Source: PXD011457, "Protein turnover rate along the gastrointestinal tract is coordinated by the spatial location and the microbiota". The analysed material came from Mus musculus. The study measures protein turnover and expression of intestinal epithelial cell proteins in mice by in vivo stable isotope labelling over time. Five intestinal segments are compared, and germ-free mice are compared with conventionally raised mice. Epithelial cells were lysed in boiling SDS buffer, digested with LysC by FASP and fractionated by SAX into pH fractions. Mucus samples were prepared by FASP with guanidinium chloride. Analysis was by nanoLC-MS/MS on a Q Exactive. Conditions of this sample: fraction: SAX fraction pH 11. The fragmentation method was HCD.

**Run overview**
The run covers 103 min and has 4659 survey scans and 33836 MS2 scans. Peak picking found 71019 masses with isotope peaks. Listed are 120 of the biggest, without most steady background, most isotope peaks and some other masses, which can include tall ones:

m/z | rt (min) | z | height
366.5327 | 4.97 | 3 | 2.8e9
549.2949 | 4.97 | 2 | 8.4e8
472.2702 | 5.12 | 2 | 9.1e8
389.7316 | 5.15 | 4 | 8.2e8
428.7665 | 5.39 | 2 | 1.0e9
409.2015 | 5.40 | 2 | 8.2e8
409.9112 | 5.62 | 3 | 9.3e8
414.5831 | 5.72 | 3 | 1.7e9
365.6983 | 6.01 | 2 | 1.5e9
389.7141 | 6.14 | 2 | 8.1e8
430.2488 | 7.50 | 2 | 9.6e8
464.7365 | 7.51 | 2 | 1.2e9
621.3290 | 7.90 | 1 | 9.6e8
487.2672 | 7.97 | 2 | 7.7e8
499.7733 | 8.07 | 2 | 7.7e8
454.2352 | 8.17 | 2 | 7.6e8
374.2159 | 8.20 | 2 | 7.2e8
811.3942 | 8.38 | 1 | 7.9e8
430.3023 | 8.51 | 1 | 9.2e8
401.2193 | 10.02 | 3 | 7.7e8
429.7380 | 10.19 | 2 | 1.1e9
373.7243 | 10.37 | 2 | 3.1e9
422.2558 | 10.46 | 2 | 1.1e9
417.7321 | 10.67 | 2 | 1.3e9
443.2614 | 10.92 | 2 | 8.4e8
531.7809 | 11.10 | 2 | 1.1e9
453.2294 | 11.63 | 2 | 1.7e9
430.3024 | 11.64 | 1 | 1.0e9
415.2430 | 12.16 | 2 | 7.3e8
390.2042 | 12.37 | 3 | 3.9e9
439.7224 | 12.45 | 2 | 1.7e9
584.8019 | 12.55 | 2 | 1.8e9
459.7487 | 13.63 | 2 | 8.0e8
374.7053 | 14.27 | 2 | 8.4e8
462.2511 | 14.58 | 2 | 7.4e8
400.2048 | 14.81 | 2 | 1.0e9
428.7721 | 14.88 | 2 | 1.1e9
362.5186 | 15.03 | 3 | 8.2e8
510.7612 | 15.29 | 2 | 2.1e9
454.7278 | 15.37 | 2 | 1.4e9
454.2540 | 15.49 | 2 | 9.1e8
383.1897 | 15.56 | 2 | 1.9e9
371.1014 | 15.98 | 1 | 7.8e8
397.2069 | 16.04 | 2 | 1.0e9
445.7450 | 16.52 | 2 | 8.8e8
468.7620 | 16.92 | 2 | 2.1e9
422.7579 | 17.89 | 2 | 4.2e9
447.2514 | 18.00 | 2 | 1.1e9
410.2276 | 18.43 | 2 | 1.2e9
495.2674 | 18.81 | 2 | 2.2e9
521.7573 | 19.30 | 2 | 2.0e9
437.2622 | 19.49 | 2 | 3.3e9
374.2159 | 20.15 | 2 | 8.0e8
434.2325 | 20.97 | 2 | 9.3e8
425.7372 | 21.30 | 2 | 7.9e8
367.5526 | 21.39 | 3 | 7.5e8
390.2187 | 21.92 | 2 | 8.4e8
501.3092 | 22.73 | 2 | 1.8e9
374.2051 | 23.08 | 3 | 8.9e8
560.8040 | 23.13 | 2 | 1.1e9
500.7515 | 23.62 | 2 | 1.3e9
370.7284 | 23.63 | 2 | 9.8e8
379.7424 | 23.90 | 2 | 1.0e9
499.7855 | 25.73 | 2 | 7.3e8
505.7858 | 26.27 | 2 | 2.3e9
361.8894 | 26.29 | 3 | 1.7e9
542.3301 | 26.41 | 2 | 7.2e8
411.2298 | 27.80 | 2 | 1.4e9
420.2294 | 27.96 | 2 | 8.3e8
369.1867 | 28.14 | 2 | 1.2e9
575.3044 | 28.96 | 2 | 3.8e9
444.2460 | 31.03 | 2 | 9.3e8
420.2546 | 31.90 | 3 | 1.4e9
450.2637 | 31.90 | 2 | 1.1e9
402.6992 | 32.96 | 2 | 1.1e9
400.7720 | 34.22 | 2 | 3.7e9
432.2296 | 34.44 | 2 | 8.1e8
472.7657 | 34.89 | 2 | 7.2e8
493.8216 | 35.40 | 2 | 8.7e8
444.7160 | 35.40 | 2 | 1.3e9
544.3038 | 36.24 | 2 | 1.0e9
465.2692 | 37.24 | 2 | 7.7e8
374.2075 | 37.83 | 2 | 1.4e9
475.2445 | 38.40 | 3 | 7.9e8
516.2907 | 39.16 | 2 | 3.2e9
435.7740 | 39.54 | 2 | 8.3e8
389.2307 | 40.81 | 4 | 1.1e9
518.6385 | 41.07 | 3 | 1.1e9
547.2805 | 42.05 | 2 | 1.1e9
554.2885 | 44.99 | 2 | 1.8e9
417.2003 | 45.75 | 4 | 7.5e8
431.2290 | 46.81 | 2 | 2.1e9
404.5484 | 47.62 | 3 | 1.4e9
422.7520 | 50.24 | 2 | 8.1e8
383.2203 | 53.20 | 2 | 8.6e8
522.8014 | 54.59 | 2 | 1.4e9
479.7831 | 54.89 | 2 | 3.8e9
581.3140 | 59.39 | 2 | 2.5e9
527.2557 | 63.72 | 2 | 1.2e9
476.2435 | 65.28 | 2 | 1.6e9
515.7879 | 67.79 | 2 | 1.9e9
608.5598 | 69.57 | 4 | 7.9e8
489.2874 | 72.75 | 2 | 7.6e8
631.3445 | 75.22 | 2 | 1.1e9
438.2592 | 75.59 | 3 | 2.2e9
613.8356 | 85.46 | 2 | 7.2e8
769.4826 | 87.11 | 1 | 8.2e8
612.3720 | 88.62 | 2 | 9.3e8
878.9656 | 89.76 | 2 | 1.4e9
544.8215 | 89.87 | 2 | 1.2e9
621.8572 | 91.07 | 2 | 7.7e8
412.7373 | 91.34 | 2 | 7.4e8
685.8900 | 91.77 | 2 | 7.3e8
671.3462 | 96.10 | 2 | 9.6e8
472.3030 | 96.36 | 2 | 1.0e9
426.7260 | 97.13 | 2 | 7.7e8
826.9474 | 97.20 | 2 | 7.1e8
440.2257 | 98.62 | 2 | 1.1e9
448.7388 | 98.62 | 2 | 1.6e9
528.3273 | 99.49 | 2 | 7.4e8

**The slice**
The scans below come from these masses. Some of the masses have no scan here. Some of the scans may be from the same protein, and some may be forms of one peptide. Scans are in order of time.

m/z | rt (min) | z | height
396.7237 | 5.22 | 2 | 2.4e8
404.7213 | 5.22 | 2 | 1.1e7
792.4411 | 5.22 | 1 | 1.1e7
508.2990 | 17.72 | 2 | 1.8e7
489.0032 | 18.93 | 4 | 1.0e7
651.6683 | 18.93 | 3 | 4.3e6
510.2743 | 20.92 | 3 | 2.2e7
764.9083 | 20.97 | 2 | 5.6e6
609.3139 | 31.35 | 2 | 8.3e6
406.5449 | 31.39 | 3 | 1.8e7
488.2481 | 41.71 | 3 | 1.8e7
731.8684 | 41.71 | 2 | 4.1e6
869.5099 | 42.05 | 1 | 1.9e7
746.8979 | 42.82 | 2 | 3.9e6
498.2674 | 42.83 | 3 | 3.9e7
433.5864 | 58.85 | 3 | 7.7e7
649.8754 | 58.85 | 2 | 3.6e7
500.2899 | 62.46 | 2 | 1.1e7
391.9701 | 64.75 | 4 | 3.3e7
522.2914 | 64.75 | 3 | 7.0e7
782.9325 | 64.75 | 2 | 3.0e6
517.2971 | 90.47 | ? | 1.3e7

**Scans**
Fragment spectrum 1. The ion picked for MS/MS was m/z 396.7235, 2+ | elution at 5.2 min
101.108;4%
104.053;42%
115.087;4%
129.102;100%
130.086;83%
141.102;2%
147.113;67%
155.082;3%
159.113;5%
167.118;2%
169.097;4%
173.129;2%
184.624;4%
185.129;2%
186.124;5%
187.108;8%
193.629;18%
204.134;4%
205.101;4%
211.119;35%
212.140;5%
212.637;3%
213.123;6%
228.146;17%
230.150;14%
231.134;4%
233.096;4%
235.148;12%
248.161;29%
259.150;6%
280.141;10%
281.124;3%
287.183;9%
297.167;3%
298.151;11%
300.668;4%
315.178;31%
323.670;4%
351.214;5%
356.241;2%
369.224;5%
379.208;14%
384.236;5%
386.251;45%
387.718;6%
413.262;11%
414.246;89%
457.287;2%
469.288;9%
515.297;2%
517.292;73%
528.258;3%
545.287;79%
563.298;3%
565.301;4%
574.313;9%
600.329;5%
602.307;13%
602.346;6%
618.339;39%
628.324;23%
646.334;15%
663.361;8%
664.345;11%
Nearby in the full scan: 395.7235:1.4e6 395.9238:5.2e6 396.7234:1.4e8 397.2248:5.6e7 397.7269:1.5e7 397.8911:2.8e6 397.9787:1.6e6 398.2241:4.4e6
Candidates, best first:
1. ARSVMTK (prob. 0.99)
Marked peaks: y1 = 147.113, y2 = 248.161, y5 = 565.301, b2 = 228.146, b3 = 315.178, b4 = 414.246, b5 = 545.287, b6 = 646.334, b6(2+) = 323.670, y1-18 = 129.102, y1-17 = 130.086, y2-18 = 230.150, y2-17 = 231.134, b2-17 = 211.119, b3-18 = 297.167, b3-17 = 298.151, b5-17 = 528.258, b6-18 = 628.324, a3 = 287.183, a4 = 386.251, a5 = 517.292, a6 = 618.339, p-18(2+) = 387.718, SV-28 internal = 159.113, SV-18 internal = 169.097, SV internal = 187.108, MT-28 internal = 205.101, MT internal = 233.096, imm(K) = 101.108, imm(M) = 104.053

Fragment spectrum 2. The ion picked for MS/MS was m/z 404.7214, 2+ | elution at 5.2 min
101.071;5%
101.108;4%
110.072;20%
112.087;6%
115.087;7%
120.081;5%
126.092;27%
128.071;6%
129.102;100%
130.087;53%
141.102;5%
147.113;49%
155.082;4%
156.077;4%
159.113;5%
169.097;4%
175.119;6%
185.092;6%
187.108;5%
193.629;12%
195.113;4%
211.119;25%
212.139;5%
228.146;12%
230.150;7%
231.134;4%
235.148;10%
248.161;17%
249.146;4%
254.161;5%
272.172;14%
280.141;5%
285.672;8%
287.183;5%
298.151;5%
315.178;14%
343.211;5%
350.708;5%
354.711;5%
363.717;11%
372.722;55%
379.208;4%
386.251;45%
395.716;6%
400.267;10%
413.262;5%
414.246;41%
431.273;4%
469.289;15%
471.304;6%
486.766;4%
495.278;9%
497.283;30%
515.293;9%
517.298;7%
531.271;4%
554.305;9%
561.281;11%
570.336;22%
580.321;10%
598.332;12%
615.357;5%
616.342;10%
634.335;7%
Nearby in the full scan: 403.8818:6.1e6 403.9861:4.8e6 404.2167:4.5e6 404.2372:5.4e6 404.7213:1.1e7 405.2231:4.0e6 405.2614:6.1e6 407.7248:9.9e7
Relative to scan 1, this peptide measures about 16.00 Da heavier. The peaks in common include scan 1's b2, b3, b4, y1 and y2. Shifted by that mass: scan 1's b5 to 561.281.
Candidates, best first:
1. ARSVM[+15.9949]TK (prob. 0.99)
Marked peaks: y1 = 147.113, y2 = 248.161, b2 = 228.146, b3 = 315.178, b4 = 414.246, b5 = 561.281, y1-18 = 129.102, y1-17 = 130.087, y2-18 = 230.150, y2-17 = 231.134, y5-64 = 517.298, b2-17 = 211.119, b3-17 = 298.151, b5-64 = 497.283, b6-64 = 598.332, a3 = 287.183, a4 = 386.251, p-64(2+) = 372.722, p-18(2+) = 395.716, RSV internal = 343.211, imm(K) = 101.108, imm(R-17) = 112.087

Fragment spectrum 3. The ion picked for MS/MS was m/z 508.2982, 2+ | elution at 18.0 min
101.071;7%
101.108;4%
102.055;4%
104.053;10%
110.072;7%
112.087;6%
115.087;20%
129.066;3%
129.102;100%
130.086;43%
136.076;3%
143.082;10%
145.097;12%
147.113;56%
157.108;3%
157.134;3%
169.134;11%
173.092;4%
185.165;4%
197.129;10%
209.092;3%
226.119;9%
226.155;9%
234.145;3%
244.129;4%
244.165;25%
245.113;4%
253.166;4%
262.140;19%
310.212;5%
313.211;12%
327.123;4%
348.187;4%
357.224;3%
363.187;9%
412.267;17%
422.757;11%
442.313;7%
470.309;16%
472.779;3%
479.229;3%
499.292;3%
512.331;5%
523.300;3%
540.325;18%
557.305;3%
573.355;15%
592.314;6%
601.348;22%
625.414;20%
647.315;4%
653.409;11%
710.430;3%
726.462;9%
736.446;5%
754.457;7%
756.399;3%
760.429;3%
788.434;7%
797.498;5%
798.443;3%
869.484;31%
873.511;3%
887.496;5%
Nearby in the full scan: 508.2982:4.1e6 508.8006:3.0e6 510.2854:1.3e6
Candidates, best first:
1. AALRQITDK (prob. 0.99)
Marked peaks: y1 = 147.113, y2 = 262.140, y3 = 363.187, y6 = 760.429, y7 = 873.511, y8(2+) = 472.779, b2 = 143.082, b4 = 412.267, b5 = 540.325, b6 = 653.409, b7 = 754.457, b8 = 869.484, y1-18 = 129.102, y1-17 = 130.086, y2-18 = 244.129, y2-17 = 245.113, b5-17 = 523.300, b7-18 = 736.446, a2 = 115.087, a5 = 512.331, a6 = 625.414, a7 = 726.462, p-18(2+) = 499.292, imm(Q) = 101.071, imm(K) = 101.108, imm(R-17) = 112.087

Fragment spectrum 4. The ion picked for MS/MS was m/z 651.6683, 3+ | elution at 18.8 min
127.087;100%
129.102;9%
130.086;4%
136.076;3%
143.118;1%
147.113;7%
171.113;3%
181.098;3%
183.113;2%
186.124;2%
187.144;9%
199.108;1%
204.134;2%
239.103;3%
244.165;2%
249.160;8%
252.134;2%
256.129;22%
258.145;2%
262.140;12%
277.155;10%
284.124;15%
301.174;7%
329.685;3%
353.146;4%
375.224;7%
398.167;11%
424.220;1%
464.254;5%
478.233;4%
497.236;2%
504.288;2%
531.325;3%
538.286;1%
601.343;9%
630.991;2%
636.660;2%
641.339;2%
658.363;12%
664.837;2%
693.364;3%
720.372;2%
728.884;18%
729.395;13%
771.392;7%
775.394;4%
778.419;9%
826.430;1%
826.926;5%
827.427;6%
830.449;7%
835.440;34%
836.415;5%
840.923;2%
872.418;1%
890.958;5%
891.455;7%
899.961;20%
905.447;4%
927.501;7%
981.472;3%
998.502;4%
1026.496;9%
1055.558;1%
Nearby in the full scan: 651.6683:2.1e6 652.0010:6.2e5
Candidates, best first:
1. [+57.0215]-PENVASRSGAPTAGPGSRGK (prob. 0.85)
Marked peaks: y1 = 147.113, y2 = 204.134, y5 = 504.288, y6 = 601.343, y6(2+) = 301.174, y7 = 658.363, y7(2+) = 329.685, y8 = 729.395, y9 = 830.449, y10 = 927.501, y10(2+) = 464.254, y12 = 1055.558, y15(2+) = 693.364, y16(2+) = 728.884, y17(2+) = 778.419, y18(2+) = 835.440, y19(2+) = 899.961, b2 = 284.124, b3 = 398.167, b4 = 497.236, b9(2+) = 478.233, b10 = 1026.496, y1-18 = 129.102, y1-17 = 130.086, y2-18 = 186.124, y7-17 = 641.339, y16-17(2+) = 720.372, y18-18(2+) = 826.430, y18-17(2+) = 826.926, y19-18(2+) = 890.958, y19-17(2+) = 891.455, a1 = 127.087, a2 = 256.129, a10 = 998.502, VA-28 internal = 143.118, VA internal = 171.113, PT-18 internal = 181.098, PT internal = 199.108, VAS internal = 258.145, PTAGP internal = 424.220, y18-17(2+)+i = 827.427

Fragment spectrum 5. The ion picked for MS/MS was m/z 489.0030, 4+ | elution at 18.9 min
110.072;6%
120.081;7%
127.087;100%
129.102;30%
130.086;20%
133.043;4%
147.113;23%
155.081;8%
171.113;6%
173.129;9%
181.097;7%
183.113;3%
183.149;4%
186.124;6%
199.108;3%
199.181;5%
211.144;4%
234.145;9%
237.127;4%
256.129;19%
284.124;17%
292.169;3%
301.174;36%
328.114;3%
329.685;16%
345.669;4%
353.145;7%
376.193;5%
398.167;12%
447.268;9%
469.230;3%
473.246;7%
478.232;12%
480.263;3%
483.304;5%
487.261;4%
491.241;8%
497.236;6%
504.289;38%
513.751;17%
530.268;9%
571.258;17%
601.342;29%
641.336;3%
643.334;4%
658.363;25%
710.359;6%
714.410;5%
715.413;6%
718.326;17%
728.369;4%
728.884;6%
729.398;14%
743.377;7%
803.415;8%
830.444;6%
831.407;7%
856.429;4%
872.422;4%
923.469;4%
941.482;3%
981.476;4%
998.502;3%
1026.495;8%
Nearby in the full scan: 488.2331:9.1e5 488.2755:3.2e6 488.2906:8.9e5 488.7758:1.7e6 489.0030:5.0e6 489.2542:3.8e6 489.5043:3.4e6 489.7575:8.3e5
The same neutral mass as scan 4, at another charge and at about the same time. Recurring here: scan 4's y5, y6, y6(2+), y7, y7(2+), y8, y9 and y16(2+).
Candidates, best first:
1. [+57.0215]-PENVASRSGAPTAGPGSRGK (prob. 0.85)
Marked peaks: y1 = 147.113, y4 = 447.268, y5 = 504.289, y6 = 601.342, y6(2+) = 301.174, y7 = 658.363, y7(2+) = 329.685, y8 = 729.398, y9 = 830.444, y16(2+) = 728.884, b1 = 155.081, b2 = 284.124, b3 = 398.167, b4 = 497.236, b9(2+) = 478.232, b10 = 1026.495, b10(2+) = 513.751, y1-18 = 129.102, y1-17 = 130.086, y2-18 = 186.124, y5-17 = 487.261, y6-18(2+) = 292.169, y7-17 = 641.336, b9-18(2+) = 469.230, a1 = 127.087, a2 = 256.129, a10 = 998.502, VA internal = 171.113, PT-18 internal = 181.097, PT internal = 199.108

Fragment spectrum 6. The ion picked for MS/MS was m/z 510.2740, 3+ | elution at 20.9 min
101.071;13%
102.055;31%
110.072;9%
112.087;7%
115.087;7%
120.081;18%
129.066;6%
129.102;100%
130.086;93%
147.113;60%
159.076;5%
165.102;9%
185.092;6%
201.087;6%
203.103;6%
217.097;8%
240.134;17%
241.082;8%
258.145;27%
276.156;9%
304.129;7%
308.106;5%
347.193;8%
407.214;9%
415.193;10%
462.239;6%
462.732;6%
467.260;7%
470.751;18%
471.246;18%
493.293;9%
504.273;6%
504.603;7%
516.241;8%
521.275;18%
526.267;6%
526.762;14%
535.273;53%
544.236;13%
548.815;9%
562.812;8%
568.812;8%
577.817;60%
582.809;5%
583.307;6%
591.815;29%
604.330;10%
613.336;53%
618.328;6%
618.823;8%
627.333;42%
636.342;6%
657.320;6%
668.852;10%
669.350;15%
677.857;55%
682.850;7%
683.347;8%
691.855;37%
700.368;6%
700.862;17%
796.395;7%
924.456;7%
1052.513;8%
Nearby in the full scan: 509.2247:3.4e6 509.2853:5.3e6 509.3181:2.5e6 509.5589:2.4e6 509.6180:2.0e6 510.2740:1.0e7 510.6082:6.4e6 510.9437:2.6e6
Candidates, best first:
1. EEREIRQQLAEK (prob. 0.99)
Marked peaks: y1 = 147.113, y2 = 276.156, y3 = 347.193, y8(2+) = 493.293, y11(3+) = 467.260, b3 = 415.193, b4 = 544.236, b5 = 657.320, b6(2+) = 407.214, b7(2+) = 471.246, b8(2+) = 535.273, b9(2+) = 591.815, b10(2+) = 627.333, b11(2+) = 691.855, y1-18 = 129.102, y1-17 = 130.086, y2-18 = 258.145, b2-18 = 241.082, b6-17 = 796.395, b7-17 = 924.456, b7-18(2+) = 462.239, b7-17(2+) = 462.732, b8-17 = 1052.513, b8-18(2+) = 526.267, b8-17(2+) = 526.762, b9-18(2+) = 582.809, b9-17(2+) = 583.307, b10-18(2+) = 618.328, b10-17(2+) = 618.823, b11-18(2+) = 682.850, b11-17(2+) = 683.347, a1 = 102.055, a4 = 516.241, p-18(3+) = 504.273, p-17(3+) = 504.603, AE internal = 201.087, imm(Q) = 101.071, imm(R-17) = 112.087

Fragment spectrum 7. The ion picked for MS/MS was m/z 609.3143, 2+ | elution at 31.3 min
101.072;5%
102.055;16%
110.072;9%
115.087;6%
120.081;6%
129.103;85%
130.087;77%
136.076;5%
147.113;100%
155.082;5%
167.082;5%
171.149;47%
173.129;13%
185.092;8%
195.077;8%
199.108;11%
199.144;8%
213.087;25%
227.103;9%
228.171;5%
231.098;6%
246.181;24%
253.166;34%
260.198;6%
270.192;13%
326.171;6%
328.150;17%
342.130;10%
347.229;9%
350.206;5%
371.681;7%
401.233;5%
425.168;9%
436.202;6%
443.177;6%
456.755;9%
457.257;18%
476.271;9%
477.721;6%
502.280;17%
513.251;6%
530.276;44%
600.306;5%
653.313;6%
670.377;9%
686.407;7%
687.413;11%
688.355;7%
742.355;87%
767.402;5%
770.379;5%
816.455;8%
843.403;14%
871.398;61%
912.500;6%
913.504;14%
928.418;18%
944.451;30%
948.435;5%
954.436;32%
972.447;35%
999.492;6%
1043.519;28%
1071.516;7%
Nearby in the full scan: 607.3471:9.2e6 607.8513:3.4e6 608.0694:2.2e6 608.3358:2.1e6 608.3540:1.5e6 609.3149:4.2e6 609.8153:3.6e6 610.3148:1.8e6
Candidates, best first:
1. IRMEPDETVK (prob. 0.99)
Marked peaks: y1 = 147.113, y2 = 246.181, y3 = 347.229, y4 = 476.271, y6 = 688.355, y8 = 948.435, b2 = 270.192, b3 = 401.233, b4 = 530.276, b6 = 742.355, b6(2+) = 371.681, b7 = 871.398, b7(2+) = 436.202, b8 = 972.447, b9 = 1071.516, y1-18 = 129.103, y1-17 = 130.087, y2-18 = 228.171, b2-17 = 253.166, b4-17 = 513.251, b8-18 = 954.436, b8-18(2+) = 477.721, a4 = 502.280, a7 = 843.403, a8 = 944.451, a9 = 1043.519, p-18(2+) = 600.306, PD-28 internal = 185.092, EP-28 internal = 199.108, PD internal = 213.087, EP internal = 227.103, ET internal = 231.098, EPD internal = 342.130, PDET internal = 443.177, imm(E) = 102.055

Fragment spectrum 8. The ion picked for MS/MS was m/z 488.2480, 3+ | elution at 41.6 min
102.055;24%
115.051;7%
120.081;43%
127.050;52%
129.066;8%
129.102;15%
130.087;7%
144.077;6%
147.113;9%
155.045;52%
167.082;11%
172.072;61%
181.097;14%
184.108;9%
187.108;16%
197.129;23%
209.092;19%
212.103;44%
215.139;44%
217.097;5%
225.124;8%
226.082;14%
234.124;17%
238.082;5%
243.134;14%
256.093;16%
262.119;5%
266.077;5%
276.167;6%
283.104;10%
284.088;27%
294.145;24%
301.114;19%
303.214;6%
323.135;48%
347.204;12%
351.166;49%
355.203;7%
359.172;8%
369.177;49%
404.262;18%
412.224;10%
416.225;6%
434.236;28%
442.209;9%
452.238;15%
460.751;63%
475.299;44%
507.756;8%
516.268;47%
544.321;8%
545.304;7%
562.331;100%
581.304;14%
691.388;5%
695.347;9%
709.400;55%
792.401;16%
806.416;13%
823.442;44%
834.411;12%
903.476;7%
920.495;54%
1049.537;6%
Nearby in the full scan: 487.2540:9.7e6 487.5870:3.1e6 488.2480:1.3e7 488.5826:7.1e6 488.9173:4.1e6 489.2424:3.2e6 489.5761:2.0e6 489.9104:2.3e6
Candidates, best first:
1. GNEIEPNFSATRK (prob. 0.99)
Marked peaks: y1 = 147.113, y2 = 303.214, y3 = 404.262, y4 = 475.299, y5 = 562.331, y6 = 709.400, y6(2+) = 355.203, y7 = 823.442, y7(2+) = 412.224, y8 = 920.495, y8(2+) = 460.751, y9 = 1049.537, b2 = 172.072, b3 = 301.114, y1-18 = 129.102, y1-17 = 130.087, y5-18 = 544.321, y5-17 = 545.304, y6-18 = 691.388, y7-17 = 806.416, y8-17 = 903.476, y8-17(2+) = 452.238, y9-18(2+) = 516.268, b2-17 = 155.045, b3-18 = 283.104, b3-17 = 284.088, a2 = 144.077, PN-28 internal = 184.108, PN internal = 212.103, EI-28 internal = 215.139, EI-18 internal = 225.124, NF-28 internal = 234.124, EI internal = 243.134, NF internal = 262.119, PNF internal = 359.172, SATR internal = 416.225, imm(E) = 102.055, imm(F) = 120.081

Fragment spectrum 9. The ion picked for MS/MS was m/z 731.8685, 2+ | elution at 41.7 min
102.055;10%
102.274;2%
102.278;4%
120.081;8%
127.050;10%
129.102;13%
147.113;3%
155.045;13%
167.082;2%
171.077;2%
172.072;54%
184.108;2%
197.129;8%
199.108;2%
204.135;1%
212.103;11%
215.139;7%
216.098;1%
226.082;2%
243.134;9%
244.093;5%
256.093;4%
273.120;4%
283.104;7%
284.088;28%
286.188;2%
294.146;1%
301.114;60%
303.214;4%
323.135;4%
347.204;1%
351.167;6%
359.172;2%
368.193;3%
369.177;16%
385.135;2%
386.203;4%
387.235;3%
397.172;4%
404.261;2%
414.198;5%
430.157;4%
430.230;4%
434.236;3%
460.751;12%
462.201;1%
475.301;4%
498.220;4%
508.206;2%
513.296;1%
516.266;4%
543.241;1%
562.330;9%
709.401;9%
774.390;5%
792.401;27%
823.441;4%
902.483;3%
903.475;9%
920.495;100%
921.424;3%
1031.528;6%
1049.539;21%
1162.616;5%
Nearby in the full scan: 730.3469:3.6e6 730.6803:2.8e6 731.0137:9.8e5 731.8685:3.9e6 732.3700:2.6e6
The same neutral mass as scan 8, at another charge and at about the same time. Recurring here: that scan's y3, y4, y5, y6, y7, y8, y8(2+) and y9.
Candidates, best first:
1. GNEIEPNFSATRK (prob. 0.99)
Marked peaks: y1 = 147.113, y2 = 303.214, y3 = 404.261, y4 = 475.301, y5 = 562.330, y6 = 709.401, y7 = 823.441, y8 = 920.495, y8(2+) = 460.751, y9 = 1049.539, y10 = 1162.616, b2 = 172.072, b3 = 301.114, b4 = 414.198, b5 = 543.241, y1-18 = 129.102, y2-17 = 286.188, y3-17 = 387.235, y8-18 = 902.483, y8-17 = 903.475, y9-18 = 1031.528, y9-18(2+) = 516.266, b2-17 = 155.045, b3-18 = 283.104, b3-17 = 284.088, b4-17 = 397.172, a3 = 273.120, a4 = 386.203, PN-28 internal = 184.108, PN internal = 212.103, EI-28 internal = 215.139, NE-28 internal = 216.098, NE-18 internal = 226.082, EI internal = 243.134, NE internal = 244.093, PNF internal = 359.172, imm(E) = 102.055, imm(F) = 120.081

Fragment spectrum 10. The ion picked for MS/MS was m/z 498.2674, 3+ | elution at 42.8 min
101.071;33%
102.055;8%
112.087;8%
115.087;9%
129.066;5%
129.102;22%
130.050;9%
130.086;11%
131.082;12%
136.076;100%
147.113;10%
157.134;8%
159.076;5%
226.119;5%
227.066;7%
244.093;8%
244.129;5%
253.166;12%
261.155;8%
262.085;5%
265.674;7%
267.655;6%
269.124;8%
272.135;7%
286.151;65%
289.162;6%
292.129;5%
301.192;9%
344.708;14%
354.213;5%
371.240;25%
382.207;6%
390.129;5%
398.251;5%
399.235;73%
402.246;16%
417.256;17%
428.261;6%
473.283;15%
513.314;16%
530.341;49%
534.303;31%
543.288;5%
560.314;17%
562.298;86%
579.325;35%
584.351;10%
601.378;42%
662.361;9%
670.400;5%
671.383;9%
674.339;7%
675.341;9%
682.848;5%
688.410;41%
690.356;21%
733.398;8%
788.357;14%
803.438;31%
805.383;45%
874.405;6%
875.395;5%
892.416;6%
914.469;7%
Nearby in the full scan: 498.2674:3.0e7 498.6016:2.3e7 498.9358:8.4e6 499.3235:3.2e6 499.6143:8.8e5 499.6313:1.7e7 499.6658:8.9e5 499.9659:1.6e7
Candidates, best first:
1. [+42.0106]-SRIYQDSALRNK (prob. 0.99)
Marked peaks: y1 = 147.113, y2 = 261.155, y2(2+) = 131.082, y3 = 417.256, y4 = 530.341, y4(2+) = 265.674, y5 = 601.378, y5(2+) = 301.192, y6 = 688.410, y6(2+) = 344.708, y7 = 803.438, b1 = 130.050, b2 = 286.151, b3 = 399.235, b4 = 562.298, b5 = 690.356, b6 = 805.383, b7 = 892.416, y1-18 = 129.102, y1-17 = 130.086, y2-17 = 244.129, y4-17 = 513.314, y5-17 = 584.351, y6-18 = 670.400, y6-17 = 671.383, y8-17 = 914.469, b2-17 = 269.124, b3-17 = 382.207, b6-17 = 788.357, b7-18 = 874.405, b7-17 = 875.395, a1 = 102.055, a3 = 371.240, a4 = 534.303, a5 = 662.361, SA internal = 159.076, QD internal = 244.093, YQ internal = 292.129, SALR internal = 428.261, imm(Q) = 101.071, imm(R-17) = 112.087, imm(Y) = 136.076

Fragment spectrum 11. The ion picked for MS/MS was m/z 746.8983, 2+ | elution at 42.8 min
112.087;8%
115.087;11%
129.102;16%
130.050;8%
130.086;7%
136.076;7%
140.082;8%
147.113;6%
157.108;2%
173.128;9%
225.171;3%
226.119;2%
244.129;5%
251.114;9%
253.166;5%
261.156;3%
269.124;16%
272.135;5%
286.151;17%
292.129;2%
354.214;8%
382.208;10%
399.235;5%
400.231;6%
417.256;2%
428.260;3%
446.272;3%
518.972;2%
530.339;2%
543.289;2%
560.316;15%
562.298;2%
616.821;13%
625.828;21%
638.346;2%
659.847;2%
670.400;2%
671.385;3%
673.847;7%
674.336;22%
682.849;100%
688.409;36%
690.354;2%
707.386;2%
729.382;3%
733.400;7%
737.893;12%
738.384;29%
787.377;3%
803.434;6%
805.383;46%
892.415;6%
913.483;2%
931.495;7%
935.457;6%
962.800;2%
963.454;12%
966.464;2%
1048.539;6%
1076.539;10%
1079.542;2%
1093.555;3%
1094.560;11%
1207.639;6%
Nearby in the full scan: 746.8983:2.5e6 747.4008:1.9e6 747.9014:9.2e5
The same neutral mass as scan 10, at another charge and at about the same time. Shared peaks include scan 10's b6, b7, y1, y2, y3, y4, y6 and y7.
Candidates, best first:
1. [+42.0106]-SRIYQDSALRNK (prob. 0.99)
Marked peaks: y1 = 147.113, y2 = 261.156, y3 = 417.256, y4 = 530.339, y6 = 688.409, y7 = 803.434, y8 = 931.495, y9 = 1094.560, y10 = 1207.639, b1 = 130.050, b2 = 286.151, b3 = 399.235, b4 = 562.298, b5 = 690.354, b6 = 805.383, b7 = 892.415, b8 = 963.454, b9 = 1076.539, b10(2+) = 616.821, b11(2+) = 673.847, y1-18 = 129.102, y1-17 = 130.086, y2-17 = 244.129, y3-17 = 400.231, y6-18 = 670.400, y6-17 = 671.385, y8-18 = 913.483, b2-17 = 269.124, b3-17 = 382.208, b6-18 = 787.377, a8 = 935.457, a9 = 1048.539, p-18(2+) = 737.893, p-17(2+) = 738.384, YQ internal = 292.129, SALR internal = 428.260, imm(R-17) = 112.087, imm(Y) = 136.076

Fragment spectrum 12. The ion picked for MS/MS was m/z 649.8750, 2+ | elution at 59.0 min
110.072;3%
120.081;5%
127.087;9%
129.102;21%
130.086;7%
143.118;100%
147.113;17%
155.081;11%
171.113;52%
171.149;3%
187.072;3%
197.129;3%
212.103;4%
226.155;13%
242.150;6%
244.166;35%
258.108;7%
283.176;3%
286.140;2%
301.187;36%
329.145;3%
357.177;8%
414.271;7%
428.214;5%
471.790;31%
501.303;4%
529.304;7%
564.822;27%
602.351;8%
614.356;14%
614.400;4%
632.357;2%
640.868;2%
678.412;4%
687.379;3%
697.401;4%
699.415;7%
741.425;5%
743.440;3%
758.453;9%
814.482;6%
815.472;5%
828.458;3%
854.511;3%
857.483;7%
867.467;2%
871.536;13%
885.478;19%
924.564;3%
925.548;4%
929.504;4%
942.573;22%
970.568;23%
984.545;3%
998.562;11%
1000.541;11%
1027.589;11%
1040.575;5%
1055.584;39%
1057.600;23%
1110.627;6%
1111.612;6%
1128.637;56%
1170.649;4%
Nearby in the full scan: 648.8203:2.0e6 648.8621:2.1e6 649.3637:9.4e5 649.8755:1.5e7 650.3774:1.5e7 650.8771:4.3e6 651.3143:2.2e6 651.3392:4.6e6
Candidates, best first:
1. AVADAIRTSLGPK (prob. 0.99)
Marked peaks: y1 = 147.113, y2 = 244.166, y3 = 301.187, y4 = 414.271, y5 = 501.303, y6 = 602.351, y7 = 758.453, y8 = 871.536, y9 = 942.573, y9(2+) = 471.790, y10 = 1057.600, y10(2+) = 529.304, y11 = 1128.637, y11(2+) = 564.822, y12(2+) = 614.356, b2 = 171.113, b3 = 242.150, b4 = 357.177, b5 = 428.214, b7 = 697.401, b9 = 885.478, b10 = 998.562, b11 = 1055.584, y1-18 = 129.102, y1-17 = 130.086, y2-18 = 226.155, y3-18 = 283.176, y7-17 = 741.425, y8-17 = 854.511, y9-18 = 924.564, y9-17 = 925.548, y10-17 = 1040.575, y11-18 = 1110.627, y11-17 = 1111.612, b9-18 = 867.467, a2 = 143.118, a9 = 857.483, a10 = 970.568, a11 = 1027.589, p-18(2+) = 640.868, GP-28 internal = 127.087, GP internal = 155.081, AD internal = 187.072, ADA internal = 258.108, VAD internal = 286.140

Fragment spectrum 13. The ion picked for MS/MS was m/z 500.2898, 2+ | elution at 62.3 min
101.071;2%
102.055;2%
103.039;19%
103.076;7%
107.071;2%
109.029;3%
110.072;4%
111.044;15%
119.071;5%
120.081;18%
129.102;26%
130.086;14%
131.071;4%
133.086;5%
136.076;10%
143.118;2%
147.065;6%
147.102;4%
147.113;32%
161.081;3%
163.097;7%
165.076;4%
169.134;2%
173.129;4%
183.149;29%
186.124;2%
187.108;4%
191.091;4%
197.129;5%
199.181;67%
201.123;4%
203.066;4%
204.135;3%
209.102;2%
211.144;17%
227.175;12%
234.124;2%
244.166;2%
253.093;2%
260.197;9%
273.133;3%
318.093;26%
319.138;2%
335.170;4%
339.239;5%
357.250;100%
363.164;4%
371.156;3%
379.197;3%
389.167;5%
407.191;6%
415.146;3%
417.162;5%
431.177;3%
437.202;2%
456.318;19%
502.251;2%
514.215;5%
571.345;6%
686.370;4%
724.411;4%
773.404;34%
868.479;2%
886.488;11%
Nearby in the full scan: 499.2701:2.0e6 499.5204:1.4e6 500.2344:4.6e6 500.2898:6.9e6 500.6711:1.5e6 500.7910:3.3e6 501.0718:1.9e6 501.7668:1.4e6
Candidates, best first:
1. ILSDDVPIK (prob. 0.99)
Marked peaks: y1 = 147.113, y2 = 260.197, y3 = 357.250, y4 = 456.318, y5 = 571.345, y6 = 686.370, y7 = 773.404, y8 = 886.488, b2 = 227.175, y1-18 = 129.102, y1-17 = 130.086, y3-18 = 339.239, y8-18 = 868.479, a2 = 199.181, VP-28 internal = 169.134, LS-28 internal = 173.129, PI-28 internal = 183.149, VP internal = 197.129, LS internal = 201.123, SD internal = 203.066, PI internal = 211.144, SDD internal = 318.093, SDDV internal = 417.162, LSDD internal = 431.177

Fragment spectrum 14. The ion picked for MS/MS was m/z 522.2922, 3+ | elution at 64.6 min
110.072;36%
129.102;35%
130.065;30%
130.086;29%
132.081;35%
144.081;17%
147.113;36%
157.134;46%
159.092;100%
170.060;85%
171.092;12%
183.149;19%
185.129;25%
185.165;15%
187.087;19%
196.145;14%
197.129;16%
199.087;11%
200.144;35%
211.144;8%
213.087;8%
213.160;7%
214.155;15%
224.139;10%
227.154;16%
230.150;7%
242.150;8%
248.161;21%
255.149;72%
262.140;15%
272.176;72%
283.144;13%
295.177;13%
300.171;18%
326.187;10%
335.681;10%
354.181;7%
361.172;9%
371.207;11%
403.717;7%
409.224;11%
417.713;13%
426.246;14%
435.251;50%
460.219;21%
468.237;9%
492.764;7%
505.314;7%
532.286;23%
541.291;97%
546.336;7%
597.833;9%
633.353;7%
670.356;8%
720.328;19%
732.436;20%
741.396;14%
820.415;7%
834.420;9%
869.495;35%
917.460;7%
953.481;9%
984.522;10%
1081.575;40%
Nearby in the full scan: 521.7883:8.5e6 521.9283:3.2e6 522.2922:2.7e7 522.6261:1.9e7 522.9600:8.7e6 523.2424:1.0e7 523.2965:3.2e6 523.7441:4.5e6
Candidates, best first:
1. WLAIPDHSRQLTK (prob. 0.99)
Marked peaks: y1 = 147.113, y2 = 248.161, y6 = 732.436, y7 = 869.495, y7(2+) = 435.251, y8 = 984.522, y8(2+) = 492.764, y9 = 1081.575, y9(2+) = 541.291, y10(2+) = 597.833, y11(2+) = 633.353, b2 = 300.171, b3 = 371.207, y1-18 = 129.102, y1-17 = 130.086, y2-18 = 230.150, y7-18(2+) = 426.246, y9-18(2+) = 532.286, a2 = 272.176, LA-28 internal = 157.134, IP-28 internal = 183.149, LA internal = 185.129, IP internal = 211.144, PD internal = 213.087, QL-28 internal = 214.155, QL internal = 242.150, imm(H) = 110.072, imm(W) = 159.092

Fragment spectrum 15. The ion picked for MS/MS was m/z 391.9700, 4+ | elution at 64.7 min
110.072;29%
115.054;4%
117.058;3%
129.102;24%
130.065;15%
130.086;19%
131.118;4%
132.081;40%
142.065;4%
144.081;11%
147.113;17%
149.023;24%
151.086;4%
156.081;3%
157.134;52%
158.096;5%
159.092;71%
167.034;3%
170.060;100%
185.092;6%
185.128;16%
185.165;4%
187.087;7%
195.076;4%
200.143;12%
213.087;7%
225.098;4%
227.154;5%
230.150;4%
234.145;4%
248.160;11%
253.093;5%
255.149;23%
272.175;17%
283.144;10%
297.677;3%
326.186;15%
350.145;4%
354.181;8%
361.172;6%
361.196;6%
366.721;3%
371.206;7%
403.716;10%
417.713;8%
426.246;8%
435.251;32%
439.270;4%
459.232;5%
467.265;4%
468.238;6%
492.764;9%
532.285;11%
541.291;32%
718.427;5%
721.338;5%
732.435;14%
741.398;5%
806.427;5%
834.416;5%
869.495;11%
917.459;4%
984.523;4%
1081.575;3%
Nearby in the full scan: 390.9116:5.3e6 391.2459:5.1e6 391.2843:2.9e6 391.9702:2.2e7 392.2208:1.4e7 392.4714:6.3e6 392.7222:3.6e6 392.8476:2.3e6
The same neutral mass as scan 14, at another charge and at about the same time. Recurring here: that scan's y2, y6, y7, y7(2+), y8, y8(2+), y9 and y9(2+).
Candidates, best first:
1. WLAIPDHSRQLTK (prob. 0.99)
Marked peaks: y1 = 147.113, y2 = 248.160, y6 = 732.435, y6(2+) = 366.721, y7 = 869.495, y7(2+) = 435.251, y8 = 984.523, y8(2+) = 492.764, y9 = 1081.575, y9(2+) = 541.291, y9(3+) = 361.196, b3 = 371.206, y1-18 = 129.102, y1-17 = 130.086, y2-18 = 230.150, y7-18(2+) = 426.246, y9-18(2+) = 532.285, a2 = 272.175, PDH internal = 350.145, PDHSRQ internal = 721.338, imm(H) = 110.072, imm(W) = 159.092

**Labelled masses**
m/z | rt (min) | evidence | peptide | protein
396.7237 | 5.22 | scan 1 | ARSVMTK | Eci1
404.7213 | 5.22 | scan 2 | ARSVM[+15.9949]TK | Eci1
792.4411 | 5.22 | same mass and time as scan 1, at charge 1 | ARSVMTK | Eci1
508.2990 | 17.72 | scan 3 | AALRQITDK | Sf3b1
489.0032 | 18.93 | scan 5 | [+57.0215]-PENVASRSGAPTAGPGSRGK | Cct4
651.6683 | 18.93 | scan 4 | [+57.0215]-PENVASRSGAPTAGPGSRGK | Cct4
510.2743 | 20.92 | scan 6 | EEREIRQQLAEK | Sf3b1
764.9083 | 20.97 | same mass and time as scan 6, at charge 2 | EEREIRQQLAEK | Sf3b1
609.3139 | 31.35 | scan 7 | IRMEPDETVK | Rad23a
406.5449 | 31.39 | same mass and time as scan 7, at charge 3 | IRMEPDETVK | Rad23a
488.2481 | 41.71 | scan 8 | GNEIEPNFSATRK | Arpin
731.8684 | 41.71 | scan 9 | GNEIEPNFSATRK | Arpin
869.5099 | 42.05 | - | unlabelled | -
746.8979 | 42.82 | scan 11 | [+42.0106]-SRIYQDSALRNK | Arpin
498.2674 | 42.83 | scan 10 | [+42.0106]-SRIYQDSALRNK | Arpin
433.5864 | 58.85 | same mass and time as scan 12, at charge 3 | AVADAIRTSLGPK | Cct4
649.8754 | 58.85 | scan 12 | AVADAIRTSLGPK | Cct4
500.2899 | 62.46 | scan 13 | ILSDDVPIK | Rad23a
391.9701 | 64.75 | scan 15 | WLAIPDHSRQLTK | Eci1
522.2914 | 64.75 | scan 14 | WLAIPDHSRQLTK | Eci1
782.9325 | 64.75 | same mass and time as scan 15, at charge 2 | WLAIPDHSRQLTK | Eci1
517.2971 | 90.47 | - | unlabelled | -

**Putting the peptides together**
- Scans 1, 2, 14 and 15: 2 peptides of Enoyl-CoA delta isomerase 1, mitochondrial (Eci1, P42125). These scans cover residues 223-242 of its 289 residues.
- Scans 3 and 6: 2 peptides of Splicing factor 3B subunit 1 (Sf3b1, Q99NB9). These scans cover residues 164-175 and 514-522 of its 1304 residues.
- Scans 4, 5 and 12: 2 peptides of T-complex protein 1 subunit delta (Cct4, P80315). These scans cover residues 2-21 and 43-55 of its 539 residues.
- Scans 7 and 13: 2 peptides of UV excision repair protein RAD23 homolog A (Rad23a, P54726). These scans cover residues 17-26 and 54-62 of its 363 residues.
- Scans 8, 9, 10 and 11: 2 peptides of Arpin (Arpin, Q9D0A3). These scans cover residues 2-13 and 78-90 of its 226 residues.